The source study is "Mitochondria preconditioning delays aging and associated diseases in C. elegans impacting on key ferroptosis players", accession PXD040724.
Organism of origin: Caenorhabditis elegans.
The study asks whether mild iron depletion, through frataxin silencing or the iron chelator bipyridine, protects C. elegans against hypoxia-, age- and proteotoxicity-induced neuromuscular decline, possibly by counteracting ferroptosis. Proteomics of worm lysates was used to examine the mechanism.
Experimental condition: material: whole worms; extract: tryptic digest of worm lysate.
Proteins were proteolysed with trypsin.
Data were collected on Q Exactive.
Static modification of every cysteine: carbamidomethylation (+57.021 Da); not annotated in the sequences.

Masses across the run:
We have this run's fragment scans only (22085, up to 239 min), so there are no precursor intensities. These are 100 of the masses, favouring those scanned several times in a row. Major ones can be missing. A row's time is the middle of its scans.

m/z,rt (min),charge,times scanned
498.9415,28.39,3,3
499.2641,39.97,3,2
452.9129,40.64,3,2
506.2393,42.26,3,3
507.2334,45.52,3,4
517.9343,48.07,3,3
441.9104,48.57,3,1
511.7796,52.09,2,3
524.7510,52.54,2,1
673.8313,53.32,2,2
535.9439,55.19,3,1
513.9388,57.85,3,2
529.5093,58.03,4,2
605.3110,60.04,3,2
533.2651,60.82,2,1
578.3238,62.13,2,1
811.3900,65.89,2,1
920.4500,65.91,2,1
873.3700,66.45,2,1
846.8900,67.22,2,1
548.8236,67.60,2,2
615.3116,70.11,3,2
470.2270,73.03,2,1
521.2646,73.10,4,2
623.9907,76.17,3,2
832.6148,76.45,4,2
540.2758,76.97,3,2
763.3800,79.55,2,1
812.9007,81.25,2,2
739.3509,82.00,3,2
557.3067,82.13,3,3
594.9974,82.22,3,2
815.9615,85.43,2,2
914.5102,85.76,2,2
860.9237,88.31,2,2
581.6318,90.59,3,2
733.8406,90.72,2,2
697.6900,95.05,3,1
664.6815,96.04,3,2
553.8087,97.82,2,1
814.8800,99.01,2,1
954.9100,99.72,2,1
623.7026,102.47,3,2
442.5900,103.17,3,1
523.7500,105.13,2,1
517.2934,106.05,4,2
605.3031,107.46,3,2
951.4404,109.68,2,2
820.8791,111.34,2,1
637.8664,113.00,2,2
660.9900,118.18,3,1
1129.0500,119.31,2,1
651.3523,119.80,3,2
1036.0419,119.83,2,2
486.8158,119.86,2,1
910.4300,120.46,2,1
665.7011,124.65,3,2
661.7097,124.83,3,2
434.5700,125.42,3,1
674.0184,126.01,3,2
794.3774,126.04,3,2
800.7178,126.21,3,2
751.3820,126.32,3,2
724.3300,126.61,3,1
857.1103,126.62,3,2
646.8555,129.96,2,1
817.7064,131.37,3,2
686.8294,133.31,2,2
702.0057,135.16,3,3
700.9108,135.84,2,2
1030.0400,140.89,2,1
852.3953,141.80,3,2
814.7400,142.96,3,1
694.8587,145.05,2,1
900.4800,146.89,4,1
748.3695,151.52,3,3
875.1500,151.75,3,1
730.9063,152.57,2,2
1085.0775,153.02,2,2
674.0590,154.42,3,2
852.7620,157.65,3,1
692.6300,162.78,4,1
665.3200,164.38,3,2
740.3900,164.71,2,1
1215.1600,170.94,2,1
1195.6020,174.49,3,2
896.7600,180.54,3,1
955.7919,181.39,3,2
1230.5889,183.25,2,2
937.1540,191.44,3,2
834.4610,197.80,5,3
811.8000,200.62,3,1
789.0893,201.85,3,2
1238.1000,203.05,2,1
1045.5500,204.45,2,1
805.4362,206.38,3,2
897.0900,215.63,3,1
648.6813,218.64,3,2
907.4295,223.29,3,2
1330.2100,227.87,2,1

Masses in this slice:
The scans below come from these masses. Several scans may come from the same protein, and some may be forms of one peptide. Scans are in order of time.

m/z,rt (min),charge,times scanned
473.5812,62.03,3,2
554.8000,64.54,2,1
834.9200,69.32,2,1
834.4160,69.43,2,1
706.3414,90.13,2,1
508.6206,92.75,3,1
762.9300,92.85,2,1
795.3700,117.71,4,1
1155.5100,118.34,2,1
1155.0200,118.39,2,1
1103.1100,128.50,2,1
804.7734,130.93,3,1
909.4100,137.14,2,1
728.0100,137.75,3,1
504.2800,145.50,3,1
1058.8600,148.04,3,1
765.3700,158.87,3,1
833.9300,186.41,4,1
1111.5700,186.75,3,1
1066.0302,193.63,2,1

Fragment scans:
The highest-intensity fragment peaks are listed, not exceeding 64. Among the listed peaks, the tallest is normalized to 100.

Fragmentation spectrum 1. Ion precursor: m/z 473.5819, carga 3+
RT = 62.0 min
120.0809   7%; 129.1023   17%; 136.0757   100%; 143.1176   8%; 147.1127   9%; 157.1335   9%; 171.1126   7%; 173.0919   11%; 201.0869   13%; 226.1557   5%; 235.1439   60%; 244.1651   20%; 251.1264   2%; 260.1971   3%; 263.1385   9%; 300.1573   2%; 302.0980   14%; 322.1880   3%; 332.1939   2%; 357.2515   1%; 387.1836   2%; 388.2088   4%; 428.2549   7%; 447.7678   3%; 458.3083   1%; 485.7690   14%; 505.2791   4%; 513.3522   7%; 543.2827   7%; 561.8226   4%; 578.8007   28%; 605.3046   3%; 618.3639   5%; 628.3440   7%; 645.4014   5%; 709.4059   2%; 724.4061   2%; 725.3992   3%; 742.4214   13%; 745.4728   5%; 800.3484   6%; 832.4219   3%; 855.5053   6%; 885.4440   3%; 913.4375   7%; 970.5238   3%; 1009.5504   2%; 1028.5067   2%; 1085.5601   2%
What it could be:
  YVADDLNDRLPK (confidence 0.99)
Annotated peaks:
y1-H2O: 129.1023
immonium Y: 136.0757
int VA-CO: 143.1176
y1: 147.1127
int VA: 171.1126
y2-H2O: 226.1557
a2: 235.1439
y2: 244.1651
b2: 263.1385
int ADD: 302.0980
y3: 357.2515
y7++: 428.2549
y8++: 485.7690
y4: 513.3522
y9++: 543.2827
y10++: 578.8007
y6-H2O: 724.4061
y6-NH3: 725.3992
y6: 742.4214
y7: 855.5053
y8: 970.5238
y9: 1085.5601

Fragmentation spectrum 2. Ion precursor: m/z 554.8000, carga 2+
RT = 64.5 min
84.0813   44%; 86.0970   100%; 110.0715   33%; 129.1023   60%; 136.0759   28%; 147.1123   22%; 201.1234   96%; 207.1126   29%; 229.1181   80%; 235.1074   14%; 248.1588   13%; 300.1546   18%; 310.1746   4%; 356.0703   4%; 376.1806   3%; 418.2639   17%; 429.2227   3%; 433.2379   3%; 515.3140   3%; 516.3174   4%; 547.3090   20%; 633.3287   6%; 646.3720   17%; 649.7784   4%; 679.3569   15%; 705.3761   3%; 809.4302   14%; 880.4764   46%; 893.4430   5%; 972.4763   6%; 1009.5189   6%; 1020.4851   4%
What it could be:
  VEAYVEGLTK (confidence 0.99)
Annotated peaks:
immonium K-NH3: 84.0813
immonium L/I: 86.0970
y1-H2O: 129.1023
immonium Y: 136.0759
y1: 147.1123
a2: 201.1234
int AY-CO: 207.1126
b2: 229.1181
int AY: 235.1074
y2: 248.1588
b3: 300.1546
y4: 418.2639
y5: 547.3090
y6: 646.3720
y7: 809.4302
y8: 880.4764
y9: 1009.5189

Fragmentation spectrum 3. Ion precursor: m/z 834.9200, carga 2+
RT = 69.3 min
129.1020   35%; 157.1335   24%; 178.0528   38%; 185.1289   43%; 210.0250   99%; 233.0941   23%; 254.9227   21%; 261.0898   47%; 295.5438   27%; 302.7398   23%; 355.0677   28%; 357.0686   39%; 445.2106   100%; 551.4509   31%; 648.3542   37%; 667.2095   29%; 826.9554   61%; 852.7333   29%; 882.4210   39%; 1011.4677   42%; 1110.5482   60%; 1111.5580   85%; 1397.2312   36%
What it could be:
  AIMEIVENDSYKQK picked at isotope +1 (confidence 0.90)
Annotated peaks:
y1-H2O: 129.1020
a2: 157.1335
b2: 185.1289
b4: 445.2106
y7: 882.4210
y8: 1011.4677
y9: 1110.5482
y9 iso1: 1111.5580

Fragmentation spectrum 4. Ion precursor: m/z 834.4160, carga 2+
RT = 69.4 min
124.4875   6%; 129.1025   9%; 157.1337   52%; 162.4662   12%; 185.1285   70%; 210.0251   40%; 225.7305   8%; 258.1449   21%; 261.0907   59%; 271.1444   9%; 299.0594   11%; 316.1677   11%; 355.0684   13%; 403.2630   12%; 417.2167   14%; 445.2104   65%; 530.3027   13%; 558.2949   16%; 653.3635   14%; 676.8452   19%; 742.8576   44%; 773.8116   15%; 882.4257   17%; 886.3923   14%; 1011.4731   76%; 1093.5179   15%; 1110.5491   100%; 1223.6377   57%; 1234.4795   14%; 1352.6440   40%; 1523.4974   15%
What it could be:
  AIMEIVENDSYKQK (confidence 0.99)
Annotated peaks:
y1-H2O: 129.1025
a2: 157.1337
b2: 185.1285
y2-NH3: 258.1449
int ME: 261.0907
b3: 316.1677
y3: 403.2630
a4: 417.2167
b4: 445.2104
a5: 530.3027
b5: 558.2949
y5: 653.3635
y11++: 676.8452
y7: 882.4257
y8: 1011.4731
y9-NH3: 1093.5179
y9: 1110.5491
y10: 1223.6377
y11: 1352.6440

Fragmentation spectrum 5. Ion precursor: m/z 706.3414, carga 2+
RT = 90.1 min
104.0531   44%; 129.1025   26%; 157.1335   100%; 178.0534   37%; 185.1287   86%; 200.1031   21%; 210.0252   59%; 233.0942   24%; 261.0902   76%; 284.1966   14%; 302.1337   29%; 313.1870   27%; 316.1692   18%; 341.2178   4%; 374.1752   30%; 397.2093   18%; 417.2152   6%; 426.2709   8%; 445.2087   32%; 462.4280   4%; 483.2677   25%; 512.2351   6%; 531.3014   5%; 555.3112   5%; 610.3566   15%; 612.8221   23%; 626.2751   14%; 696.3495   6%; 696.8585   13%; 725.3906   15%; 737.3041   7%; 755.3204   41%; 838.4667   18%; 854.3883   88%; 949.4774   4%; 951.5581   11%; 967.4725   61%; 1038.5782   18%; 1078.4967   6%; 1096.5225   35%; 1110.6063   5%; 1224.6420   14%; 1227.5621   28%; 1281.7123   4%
Relative to scan 4, the neutral mass is about 256.15 Da lighter. Recurring here: scan 4's b2, b3 and b4. Shifted by that mass: that scan's y5 to 397.2093 (y3 here), y7 to 626.2751 (y5 here), y8 to 755.3204 (y6 here), y9 to 854.3883 (y7 here), y10 to 967.4725 (y8 here).
What it could be:
  AIMEIVENDSYK (confidence 0.99)
Annotated peaks:
immonium M: 104.0531
y1-H2O: 129.1025
a2: 157.1335
b2: 185.1287
int ME-CO: 233.0942
int ME: 261.0902
b3: 316.1692
int IME: 374.1752
y3: 397.2093
a4: 417.2152
b4: 445.2087
y4: 512.2351
y5: 626.2751
y6-H2O: 737.3041
y6: 755.3204
y7: 854.3883
y8: 967.4725
y9-H2O: 1078.4967
y9: 1096.5225
y10: 1227.5621
Further peaks fit a co-eluting peptide: SVDASLLDKFSTK (2+, m/z 705.88): b3 302.1337, y5 610.3566, y7 838.4667, y9 1038.5782, y11 1224.6420

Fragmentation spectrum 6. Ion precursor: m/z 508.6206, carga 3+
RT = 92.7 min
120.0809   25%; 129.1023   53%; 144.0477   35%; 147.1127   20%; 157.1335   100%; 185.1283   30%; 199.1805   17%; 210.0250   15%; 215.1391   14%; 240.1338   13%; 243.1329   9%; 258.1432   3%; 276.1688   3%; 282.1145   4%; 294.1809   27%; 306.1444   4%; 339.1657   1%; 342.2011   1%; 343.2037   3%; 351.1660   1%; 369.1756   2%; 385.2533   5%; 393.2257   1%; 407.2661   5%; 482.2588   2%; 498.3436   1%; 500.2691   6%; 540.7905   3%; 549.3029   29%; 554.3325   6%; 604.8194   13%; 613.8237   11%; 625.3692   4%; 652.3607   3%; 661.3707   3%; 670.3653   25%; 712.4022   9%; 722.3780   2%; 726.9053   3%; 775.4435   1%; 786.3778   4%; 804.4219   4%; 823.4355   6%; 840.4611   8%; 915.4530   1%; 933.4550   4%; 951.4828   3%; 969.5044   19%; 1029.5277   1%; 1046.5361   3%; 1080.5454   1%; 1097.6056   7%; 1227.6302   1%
What it could be:
  ALLEKEQSAFIFK (confidence 0.99)
Annotated peaks:
immonium F: 120.0809
y1-H2O: 129.1023
y1: 147.1127
a2: 157.1335
b2: 185.1283
int LE-CO: 215.1391
int EK-H2O: 240.1338
int LE: 243.1329
int EK: 258.1432
y2-H2O: 276.1688
y2: 294.1809
int SAF: 306.1444
y3: 407.2661
int LEKE: 500.2691
y9-NH3++: 540.7905
y9++: 549.3029
y4: 554.3325
y10-H2O++: 604.8194
y10++: 613.8237
y5: 625.3692
y11++: 670.3653
y6: 712.4022
y12++: 726.9053
y7-NH3: 823.4355
y7: 840.4611
y8: 969.5044
y9: 1097.6056

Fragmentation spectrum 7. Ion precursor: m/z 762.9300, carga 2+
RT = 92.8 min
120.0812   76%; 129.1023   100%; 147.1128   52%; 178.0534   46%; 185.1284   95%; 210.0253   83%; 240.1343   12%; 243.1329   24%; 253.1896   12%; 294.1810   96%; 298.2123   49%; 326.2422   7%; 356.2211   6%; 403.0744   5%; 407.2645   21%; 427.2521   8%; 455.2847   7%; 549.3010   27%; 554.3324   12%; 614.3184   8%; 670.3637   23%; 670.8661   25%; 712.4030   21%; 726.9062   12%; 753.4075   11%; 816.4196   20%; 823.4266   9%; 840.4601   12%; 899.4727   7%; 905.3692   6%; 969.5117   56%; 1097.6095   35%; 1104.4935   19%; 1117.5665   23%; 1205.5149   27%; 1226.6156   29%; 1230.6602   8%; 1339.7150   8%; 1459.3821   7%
What it could be:
  ALLEKEQSAFIFK picked at isotope +1 (confidence 0.99)
Annotated peaks:
immonium F: 120.0812
y1-H2O: 129.1023
y1: 147.1128
b2: 185.1284
int LE: 243.1329
y2: 294.1810
b3: 298.2123
y3: 407.2645
b4: 427.2521
y9++: 549.3010
y4: 554.3324
y11++: 670.3637
y11++ iso1: 670.8661
y6: 712.4030
y12++: 726.9062
y7-NH3: 823.4266
y7: 840.4601
b8: 899.4727
y8: 969.5117
y9: 1097.6095
b11: 1230.6602
y11: 1339.7150

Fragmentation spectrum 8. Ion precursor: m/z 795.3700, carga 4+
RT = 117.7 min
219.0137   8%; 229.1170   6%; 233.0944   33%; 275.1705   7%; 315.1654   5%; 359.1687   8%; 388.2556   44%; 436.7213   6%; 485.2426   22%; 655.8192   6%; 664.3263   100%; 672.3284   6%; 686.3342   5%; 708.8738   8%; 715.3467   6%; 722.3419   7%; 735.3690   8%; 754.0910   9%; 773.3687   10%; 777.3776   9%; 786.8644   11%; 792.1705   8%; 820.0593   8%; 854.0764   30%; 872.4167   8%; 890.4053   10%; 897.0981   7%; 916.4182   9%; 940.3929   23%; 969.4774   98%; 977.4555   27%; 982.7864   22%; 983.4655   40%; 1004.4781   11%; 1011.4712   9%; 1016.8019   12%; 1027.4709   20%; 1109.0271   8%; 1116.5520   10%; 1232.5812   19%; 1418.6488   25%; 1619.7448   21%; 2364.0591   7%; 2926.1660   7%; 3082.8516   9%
What it could be:
  MTSNGETQIFRDELNDPNFPHTMDLGAK (confidence 0.90)
Annotated peaks:
int DL: 229.1170
b2: 233.0944
y3: 275.1705
int PNF: 359.1687
y4: 388.2556
y8++: 436.7213
y9++: 485.2426
y12-NH3++: 655.8192
y12++: 664.3263
y7: 735.3690
y20+++: 777.3776
y21+++: 820.0593
y8: 872.4167
y9: 969.4774
y26+++: 982.7864
b27+++: 1011.4712
y19++: 1109.0271
y10: 1116.5520

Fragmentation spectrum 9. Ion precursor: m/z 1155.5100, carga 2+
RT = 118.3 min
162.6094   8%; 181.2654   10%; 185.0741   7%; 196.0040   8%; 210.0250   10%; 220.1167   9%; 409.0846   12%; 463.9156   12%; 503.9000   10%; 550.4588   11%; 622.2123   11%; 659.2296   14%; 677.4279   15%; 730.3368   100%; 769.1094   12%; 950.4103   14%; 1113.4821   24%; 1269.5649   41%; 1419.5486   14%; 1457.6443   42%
What it could be:
  SIAFCCISTGVYGYPNDDAAK picked at isotope +1 (confidence 0.90)
Annotated peaks:
y7: 730.3368
y9: 950.4103
y10: 1113.4821
y12: 1269.5649
y14: 1457.6443

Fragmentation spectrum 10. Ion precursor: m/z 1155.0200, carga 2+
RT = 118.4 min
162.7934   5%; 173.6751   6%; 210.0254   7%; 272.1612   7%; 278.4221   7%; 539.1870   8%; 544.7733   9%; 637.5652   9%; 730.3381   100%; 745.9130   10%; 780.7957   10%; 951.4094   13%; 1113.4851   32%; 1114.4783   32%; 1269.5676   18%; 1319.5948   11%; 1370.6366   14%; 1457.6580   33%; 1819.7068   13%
What it could be:
  SIAFCCISTGVYGYPNDDAAK (confidence 0.90)
Annotated peaks:
b3: 272.1612
y7: 730.3381
y10: 1113.4851
y12: 1269.5676
y13: 1370.6366
y14: 1457.6580

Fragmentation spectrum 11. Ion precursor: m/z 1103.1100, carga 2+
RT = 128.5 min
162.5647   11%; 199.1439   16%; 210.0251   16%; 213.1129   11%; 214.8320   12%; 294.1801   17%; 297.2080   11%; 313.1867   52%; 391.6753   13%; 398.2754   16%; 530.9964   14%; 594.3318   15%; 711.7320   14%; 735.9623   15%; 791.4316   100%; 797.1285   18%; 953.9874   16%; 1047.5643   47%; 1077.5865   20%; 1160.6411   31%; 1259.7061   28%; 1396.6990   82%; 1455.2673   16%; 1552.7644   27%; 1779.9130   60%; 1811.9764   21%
What it could be:
  VVNIGGLGVGFDSAKPLTGEFK (confidence 0.90)
Annotated peaks:
b2: 199.1439
y2: 294.1801
b3: 313.1867
y7: 791.4316
y10: 1077.5865
y13: 1396.6990
y18: 1779.9130

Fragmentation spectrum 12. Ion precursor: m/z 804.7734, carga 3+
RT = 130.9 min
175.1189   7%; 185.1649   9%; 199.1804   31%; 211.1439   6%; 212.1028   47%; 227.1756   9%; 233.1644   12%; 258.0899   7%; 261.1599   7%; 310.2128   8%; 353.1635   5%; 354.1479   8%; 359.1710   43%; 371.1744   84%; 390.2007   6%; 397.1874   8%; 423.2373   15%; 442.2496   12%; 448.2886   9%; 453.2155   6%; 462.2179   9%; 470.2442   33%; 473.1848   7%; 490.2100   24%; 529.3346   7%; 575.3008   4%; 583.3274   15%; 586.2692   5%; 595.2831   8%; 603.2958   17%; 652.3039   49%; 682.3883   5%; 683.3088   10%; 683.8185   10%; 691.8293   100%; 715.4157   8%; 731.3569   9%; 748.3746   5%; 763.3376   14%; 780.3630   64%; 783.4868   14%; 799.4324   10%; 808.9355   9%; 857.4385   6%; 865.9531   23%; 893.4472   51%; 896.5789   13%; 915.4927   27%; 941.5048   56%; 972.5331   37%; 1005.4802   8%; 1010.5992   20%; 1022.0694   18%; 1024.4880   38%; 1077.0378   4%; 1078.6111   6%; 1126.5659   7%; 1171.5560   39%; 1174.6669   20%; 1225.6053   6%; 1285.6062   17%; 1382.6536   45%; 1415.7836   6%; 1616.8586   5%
What it could be:
  CPLVIVNSNELYDLPRPTLAK (confidence 0.99)
Annotated peaks:
b2: 258.0899
int PLV: 310.2128
b3-H2O: 353.1635
b3: 371.1744
a4: 442.2496
y8++: 448.2886
b4: 470.2442
y5: 529.3346
b5: 583.3274
b6: 682.3883
y14++: 808.9355
y15-NH3++: 857.4385
y15++: 865.9531
y16++: 915.4927
y9: 1010.5992
b10: 1126.5659
y12: 1415.7836
y14: 1616.8586

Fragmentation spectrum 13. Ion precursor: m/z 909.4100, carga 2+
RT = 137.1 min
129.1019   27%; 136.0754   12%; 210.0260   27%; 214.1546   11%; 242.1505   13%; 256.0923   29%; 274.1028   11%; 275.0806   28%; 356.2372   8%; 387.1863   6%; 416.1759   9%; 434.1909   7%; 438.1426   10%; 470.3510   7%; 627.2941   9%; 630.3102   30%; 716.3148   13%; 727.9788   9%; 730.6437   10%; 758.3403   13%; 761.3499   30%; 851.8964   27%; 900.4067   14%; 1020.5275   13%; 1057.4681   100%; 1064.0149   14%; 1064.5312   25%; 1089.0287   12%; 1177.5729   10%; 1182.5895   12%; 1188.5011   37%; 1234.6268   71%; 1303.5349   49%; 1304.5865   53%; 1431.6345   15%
What it could be:
  DTGLKDMPAMMSMFSR (confidence 0.99)
Annotated peaks:
b3-H2O: 256.0923
b3: 274.1028
b4: 387.1863
y5: 627.2941
b6: 630.3102
y12++: 716.3148
y6: 758.3403
b7: 761.3499
y15++: 851.8964
precursor-H2O++: 900.4067
y9: 1057.4681
y10: 1188.5011
y11: 1303.5349
y12: 1431.6345

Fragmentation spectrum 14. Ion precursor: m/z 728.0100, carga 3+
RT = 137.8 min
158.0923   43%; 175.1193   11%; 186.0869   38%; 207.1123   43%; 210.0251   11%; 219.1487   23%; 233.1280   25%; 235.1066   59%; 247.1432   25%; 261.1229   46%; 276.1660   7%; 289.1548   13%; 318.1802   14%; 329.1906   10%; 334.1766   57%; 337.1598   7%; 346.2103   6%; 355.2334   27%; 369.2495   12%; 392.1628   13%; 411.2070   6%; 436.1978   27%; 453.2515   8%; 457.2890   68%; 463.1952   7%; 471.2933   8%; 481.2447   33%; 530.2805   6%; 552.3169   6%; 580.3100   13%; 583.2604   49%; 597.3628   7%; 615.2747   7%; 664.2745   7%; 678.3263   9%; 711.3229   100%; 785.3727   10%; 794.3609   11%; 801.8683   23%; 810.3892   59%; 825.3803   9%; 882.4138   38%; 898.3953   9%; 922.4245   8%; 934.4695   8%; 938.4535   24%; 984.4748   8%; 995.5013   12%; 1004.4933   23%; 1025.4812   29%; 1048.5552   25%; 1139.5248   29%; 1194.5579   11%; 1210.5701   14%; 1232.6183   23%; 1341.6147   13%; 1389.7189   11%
What it could be:
  YAVFVPYMANSQVQFCTR picked at isotope +1 (confidence 0.99)
Annotated peaks:
y1-NH3: 158.0923
y1: 175.1193
int AN: 186.0869
a2: 207.1123
int VF-CO: 219.1487
int PY-CO: 233.1280
b2: 235.1066
int VF: 247.1432
int PY: 261.1229
y2: 276.1660
int AVF: 318.1802
b3: 334.1766
int VFV: 346.2103
int PYM: 392.1628
y3: 436.1978
a4: 453.2515
b4: 481.2447
a5: 552.3169
b5: 580.3100
y4: 583.2604
int PYMANS: 664.2745
y5: 711.3229
y6: 810.3892
y7: 938.4535
y8: 1025.4812
y9: 1139.5248
y10: 1210.5701
y11: 1341.6147

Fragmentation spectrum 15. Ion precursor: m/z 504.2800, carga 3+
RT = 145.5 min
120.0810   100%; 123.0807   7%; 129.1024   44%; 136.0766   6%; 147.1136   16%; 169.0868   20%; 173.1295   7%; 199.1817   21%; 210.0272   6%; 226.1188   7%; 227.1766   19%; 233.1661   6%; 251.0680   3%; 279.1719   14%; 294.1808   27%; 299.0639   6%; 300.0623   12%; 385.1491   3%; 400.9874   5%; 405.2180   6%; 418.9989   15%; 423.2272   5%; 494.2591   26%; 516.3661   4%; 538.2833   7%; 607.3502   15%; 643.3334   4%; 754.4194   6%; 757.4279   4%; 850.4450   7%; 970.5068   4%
What it could be:
  LLKWSEFLAEFK (confidence 0.99)
Annotated peaks:
immonium F: 120.0810
y1-H2O: 129.1024
y1: 147.1136
a2: 199.1817
b2: 227.1766
y2: 294.1808
y3-H2O: 405.2180
y3: 423.2272
y4: 494.2591
y5: 607.3502
y6: 754.4194
b6: 757.4279
y8: 970.5068

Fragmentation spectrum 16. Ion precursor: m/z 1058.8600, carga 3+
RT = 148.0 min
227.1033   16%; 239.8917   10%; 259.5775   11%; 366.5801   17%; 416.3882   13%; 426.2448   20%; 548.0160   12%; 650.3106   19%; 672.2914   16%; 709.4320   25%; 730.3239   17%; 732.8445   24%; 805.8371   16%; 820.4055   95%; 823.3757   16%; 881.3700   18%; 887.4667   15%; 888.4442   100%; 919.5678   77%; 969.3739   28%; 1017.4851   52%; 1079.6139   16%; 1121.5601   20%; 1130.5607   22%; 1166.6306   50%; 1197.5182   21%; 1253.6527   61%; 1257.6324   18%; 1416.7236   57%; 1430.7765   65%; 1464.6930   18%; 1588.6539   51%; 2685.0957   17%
What it could be:
  WLENEKFDVAYSYIYSSCPIGLIHAAK (confidence 0.90)
Annotated peaks:
y4: 426.2448
b5: 672.2914
y7: 709.4320
b12-H2O++: 732.8445
b13++: 823.3757
y9: 919.5678
y11: 1166.6306
y12: 1253.6527
y13: 1416.7236

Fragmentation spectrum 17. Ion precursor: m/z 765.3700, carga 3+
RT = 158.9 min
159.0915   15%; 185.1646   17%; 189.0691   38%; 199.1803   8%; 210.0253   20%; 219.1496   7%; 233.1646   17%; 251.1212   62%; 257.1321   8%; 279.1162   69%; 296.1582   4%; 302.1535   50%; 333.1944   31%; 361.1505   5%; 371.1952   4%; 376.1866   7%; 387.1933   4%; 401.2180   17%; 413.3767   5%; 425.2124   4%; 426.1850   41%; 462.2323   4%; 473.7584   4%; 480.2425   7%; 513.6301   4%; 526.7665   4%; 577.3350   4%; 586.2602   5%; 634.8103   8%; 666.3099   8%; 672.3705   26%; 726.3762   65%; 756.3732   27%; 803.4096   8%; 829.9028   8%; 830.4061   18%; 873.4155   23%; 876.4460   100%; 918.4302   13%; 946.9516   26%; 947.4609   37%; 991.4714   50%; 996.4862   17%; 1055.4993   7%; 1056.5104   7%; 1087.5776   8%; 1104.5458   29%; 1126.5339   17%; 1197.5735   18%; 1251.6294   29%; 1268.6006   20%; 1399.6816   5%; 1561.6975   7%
What it could be:
  GMIVFSFGSVAAAHDMPLEWK picked at isotope +1 (confidence 0.99)
Annotated peaks:
immonium W: 159.0915
b2: 189.0691
b3: 302.1535
y2: 333.1944
b4: 401.2180
y3: 462.2323
y11++: 634.8103
y5: 672.3705
y14++: 756.3732
y6: 803.4096
y15++: 829.9028
y15++ iso1: 830.4061
y16++: 873.4155
y7: 918.4302
y17++: 946.9516
y17++ iso1: 947.4609
y18++: 996.4862
y8: 1055.4993
y8 iso1: 1056.5104
y9: 1126.5339
y10: 1197.5735
y11: 1268.6006

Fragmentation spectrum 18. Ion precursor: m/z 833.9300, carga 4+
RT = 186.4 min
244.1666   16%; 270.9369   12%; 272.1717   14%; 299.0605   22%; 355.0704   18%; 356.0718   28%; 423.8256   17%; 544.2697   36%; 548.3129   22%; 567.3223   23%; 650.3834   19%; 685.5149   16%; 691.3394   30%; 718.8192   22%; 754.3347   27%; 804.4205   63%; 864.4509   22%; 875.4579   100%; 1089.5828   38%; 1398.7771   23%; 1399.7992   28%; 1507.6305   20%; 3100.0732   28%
What it could be:
  AFITHGGYNSMQEAISAGVPLVTIALFGDQPK (confidence 0.90)
Annotated peaks:
y2: 244.1666
y5: 544.2697
y6: 691.3394
b13++: 718.8192
b14++: 754.3347
y7: 804.4205
y8: 875.4579
y10: 1089.5828
y13: 1398.7771

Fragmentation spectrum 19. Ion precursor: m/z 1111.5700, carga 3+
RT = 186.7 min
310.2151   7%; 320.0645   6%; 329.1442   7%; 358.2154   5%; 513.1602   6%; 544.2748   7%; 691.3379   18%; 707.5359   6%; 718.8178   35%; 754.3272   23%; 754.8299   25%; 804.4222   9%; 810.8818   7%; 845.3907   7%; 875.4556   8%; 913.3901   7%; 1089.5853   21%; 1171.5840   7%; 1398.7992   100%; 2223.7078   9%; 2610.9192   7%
The same neutral mass as scan 18, in a different charge state and at about the same time. Recurring here: that scan's b13++, b14++, y5, y6, y7, y8, y10 and y13.
What it could be:
  AFITHGGYNSMQEAISAGVPLVTIALFGDQPK (confidence 0.90)
Annotated peaks:
int QEA: 329.1442
y5: 544.2748
y6: 691.3379
b13++: 718.8178
b14++: 754.3272
b14++ iso1: 754.8299
y7: 804.4222
b15++: 810.8818
b16-H2O++: 845.3907
y8: 875.4556
y10: 1089.5853
y13: 1398.7992

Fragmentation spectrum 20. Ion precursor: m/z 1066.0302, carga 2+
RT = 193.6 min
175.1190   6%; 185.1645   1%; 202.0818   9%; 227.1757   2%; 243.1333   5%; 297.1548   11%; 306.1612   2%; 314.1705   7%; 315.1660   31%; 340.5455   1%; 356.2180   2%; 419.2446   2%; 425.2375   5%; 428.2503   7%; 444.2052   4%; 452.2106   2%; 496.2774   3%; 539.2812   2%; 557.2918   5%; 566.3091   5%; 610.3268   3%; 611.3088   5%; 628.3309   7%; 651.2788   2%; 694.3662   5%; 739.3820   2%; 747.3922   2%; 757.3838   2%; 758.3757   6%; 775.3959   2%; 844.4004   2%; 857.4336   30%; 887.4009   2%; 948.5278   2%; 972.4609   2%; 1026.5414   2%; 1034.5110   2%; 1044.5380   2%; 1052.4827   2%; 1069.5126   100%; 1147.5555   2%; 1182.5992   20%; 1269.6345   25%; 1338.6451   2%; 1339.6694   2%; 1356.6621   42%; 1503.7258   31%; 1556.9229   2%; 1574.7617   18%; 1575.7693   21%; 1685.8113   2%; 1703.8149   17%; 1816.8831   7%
What it could be:
  NSILEAFSSLPDYQFLMR (confidence 0.99)
Annotated peaks:
y1: 175.1190
b2: 202.0818
int IL: 227.1757
int LE: 243.1333
b3-H2O: 297.1548
y2: 306.1612
int LEA: 314.1705
b3: 315.1660
int ILE: 356.2180
y3: 419.2446
b4: 428.2503
b5-H2O: 539.2812
b5: 557.2918
y4: 566.3091
b6-H2O: 610.3268
b6-NH3: 611.3088
b6: 628.3309
int PDYQF: 651.2788
y5: 694.3662
b7-H2O: 757.3838
b7-NH3: 758.3757
b7: 775.3959
y6: 857.4336
y7: 972.4609
b10-H2O: 1044.5380
y8-NH3: 1052.4827
y8: 1069.5126
y9: 1182.5992
y10: 1269.6345
y11-H2O: 1338.6451
y11: 1356.6621
y12: 1503.7258
y13: 1574.7617
y13 iso1: 1575.7693
y14-H2O: 1685.8113
y14: 1703.8149
y15: 1816.8831

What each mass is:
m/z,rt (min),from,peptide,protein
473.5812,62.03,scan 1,YVADDLNDRLPK,ugt-62
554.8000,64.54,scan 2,VEAYVEGLTK,ugt-62
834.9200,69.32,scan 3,AIMEIVENDSYKQK picked at isotope +1,ugt-62
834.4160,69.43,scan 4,AIMEIVENDSYKQK,ugt-62
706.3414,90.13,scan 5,AIMEIVENDSYK,ugt-62
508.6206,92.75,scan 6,ALLEKEQSAFIFK,ugt-62
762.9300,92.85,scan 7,ALLEKEQSAFIFK picked at isotope +1,ugt-62
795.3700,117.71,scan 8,MTSNGETQIFRDELNDPNFPHTMDLGAK,ugt-62
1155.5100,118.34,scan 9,SIAFCCISTGVYGYPNDDAAK picked at isotope +1,Macro domain-containing protein (Q17432)
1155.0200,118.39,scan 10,SIAFCCISTGVYGYPNDDAAK,Macro domain-containing protein (Q17432)
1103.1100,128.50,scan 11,VVNIGGLGVGFDSAKPLTGEFK,ugt-62
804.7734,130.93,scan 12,CPLVIVNSNELYDLPRPTLAK,ugt-62
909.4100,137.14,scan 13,DTGLKDMPAMMSMFSR,ugt-62
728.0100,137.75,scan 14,YAVFVPYMANSQVQFCTR picked at isotope +1,ugt-62
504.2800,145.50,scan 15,LLKWSEFLAEFK,ugt-62
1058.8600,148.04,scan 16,WLENEKFDVAYSYIYSSCPIGLIHAAK,ugt-62
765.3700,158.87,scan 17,GMIVFSFGSVAAAHDMPLEWK picked at isotope +1,ugt-62
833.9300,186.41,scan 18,AFITHGGYNSMQEAISAGVPLVTIALFGDQPK,ugt-62
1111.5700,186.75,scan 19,AFITHGGYNSMQEAISAGVPLVTIALFGDQPK,ugt-62
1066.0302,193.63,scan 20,NSILEAFSSLPDYQFLMR,ugt-62

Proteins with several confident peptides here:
- Scans 1, 2, 3, 4, 5, 6, 7, 8, 11, 12, 13, 14, 15, 16, 17, 18, 19 and 20: 15 peptides of UDP-glucuronosyltransferase (ugt-62, Q21603). These scans cover residues 19-36, 74-112, 133-159, 221-291, 299-349, 370-401, 428-441 and 460-471 of its 531 residues.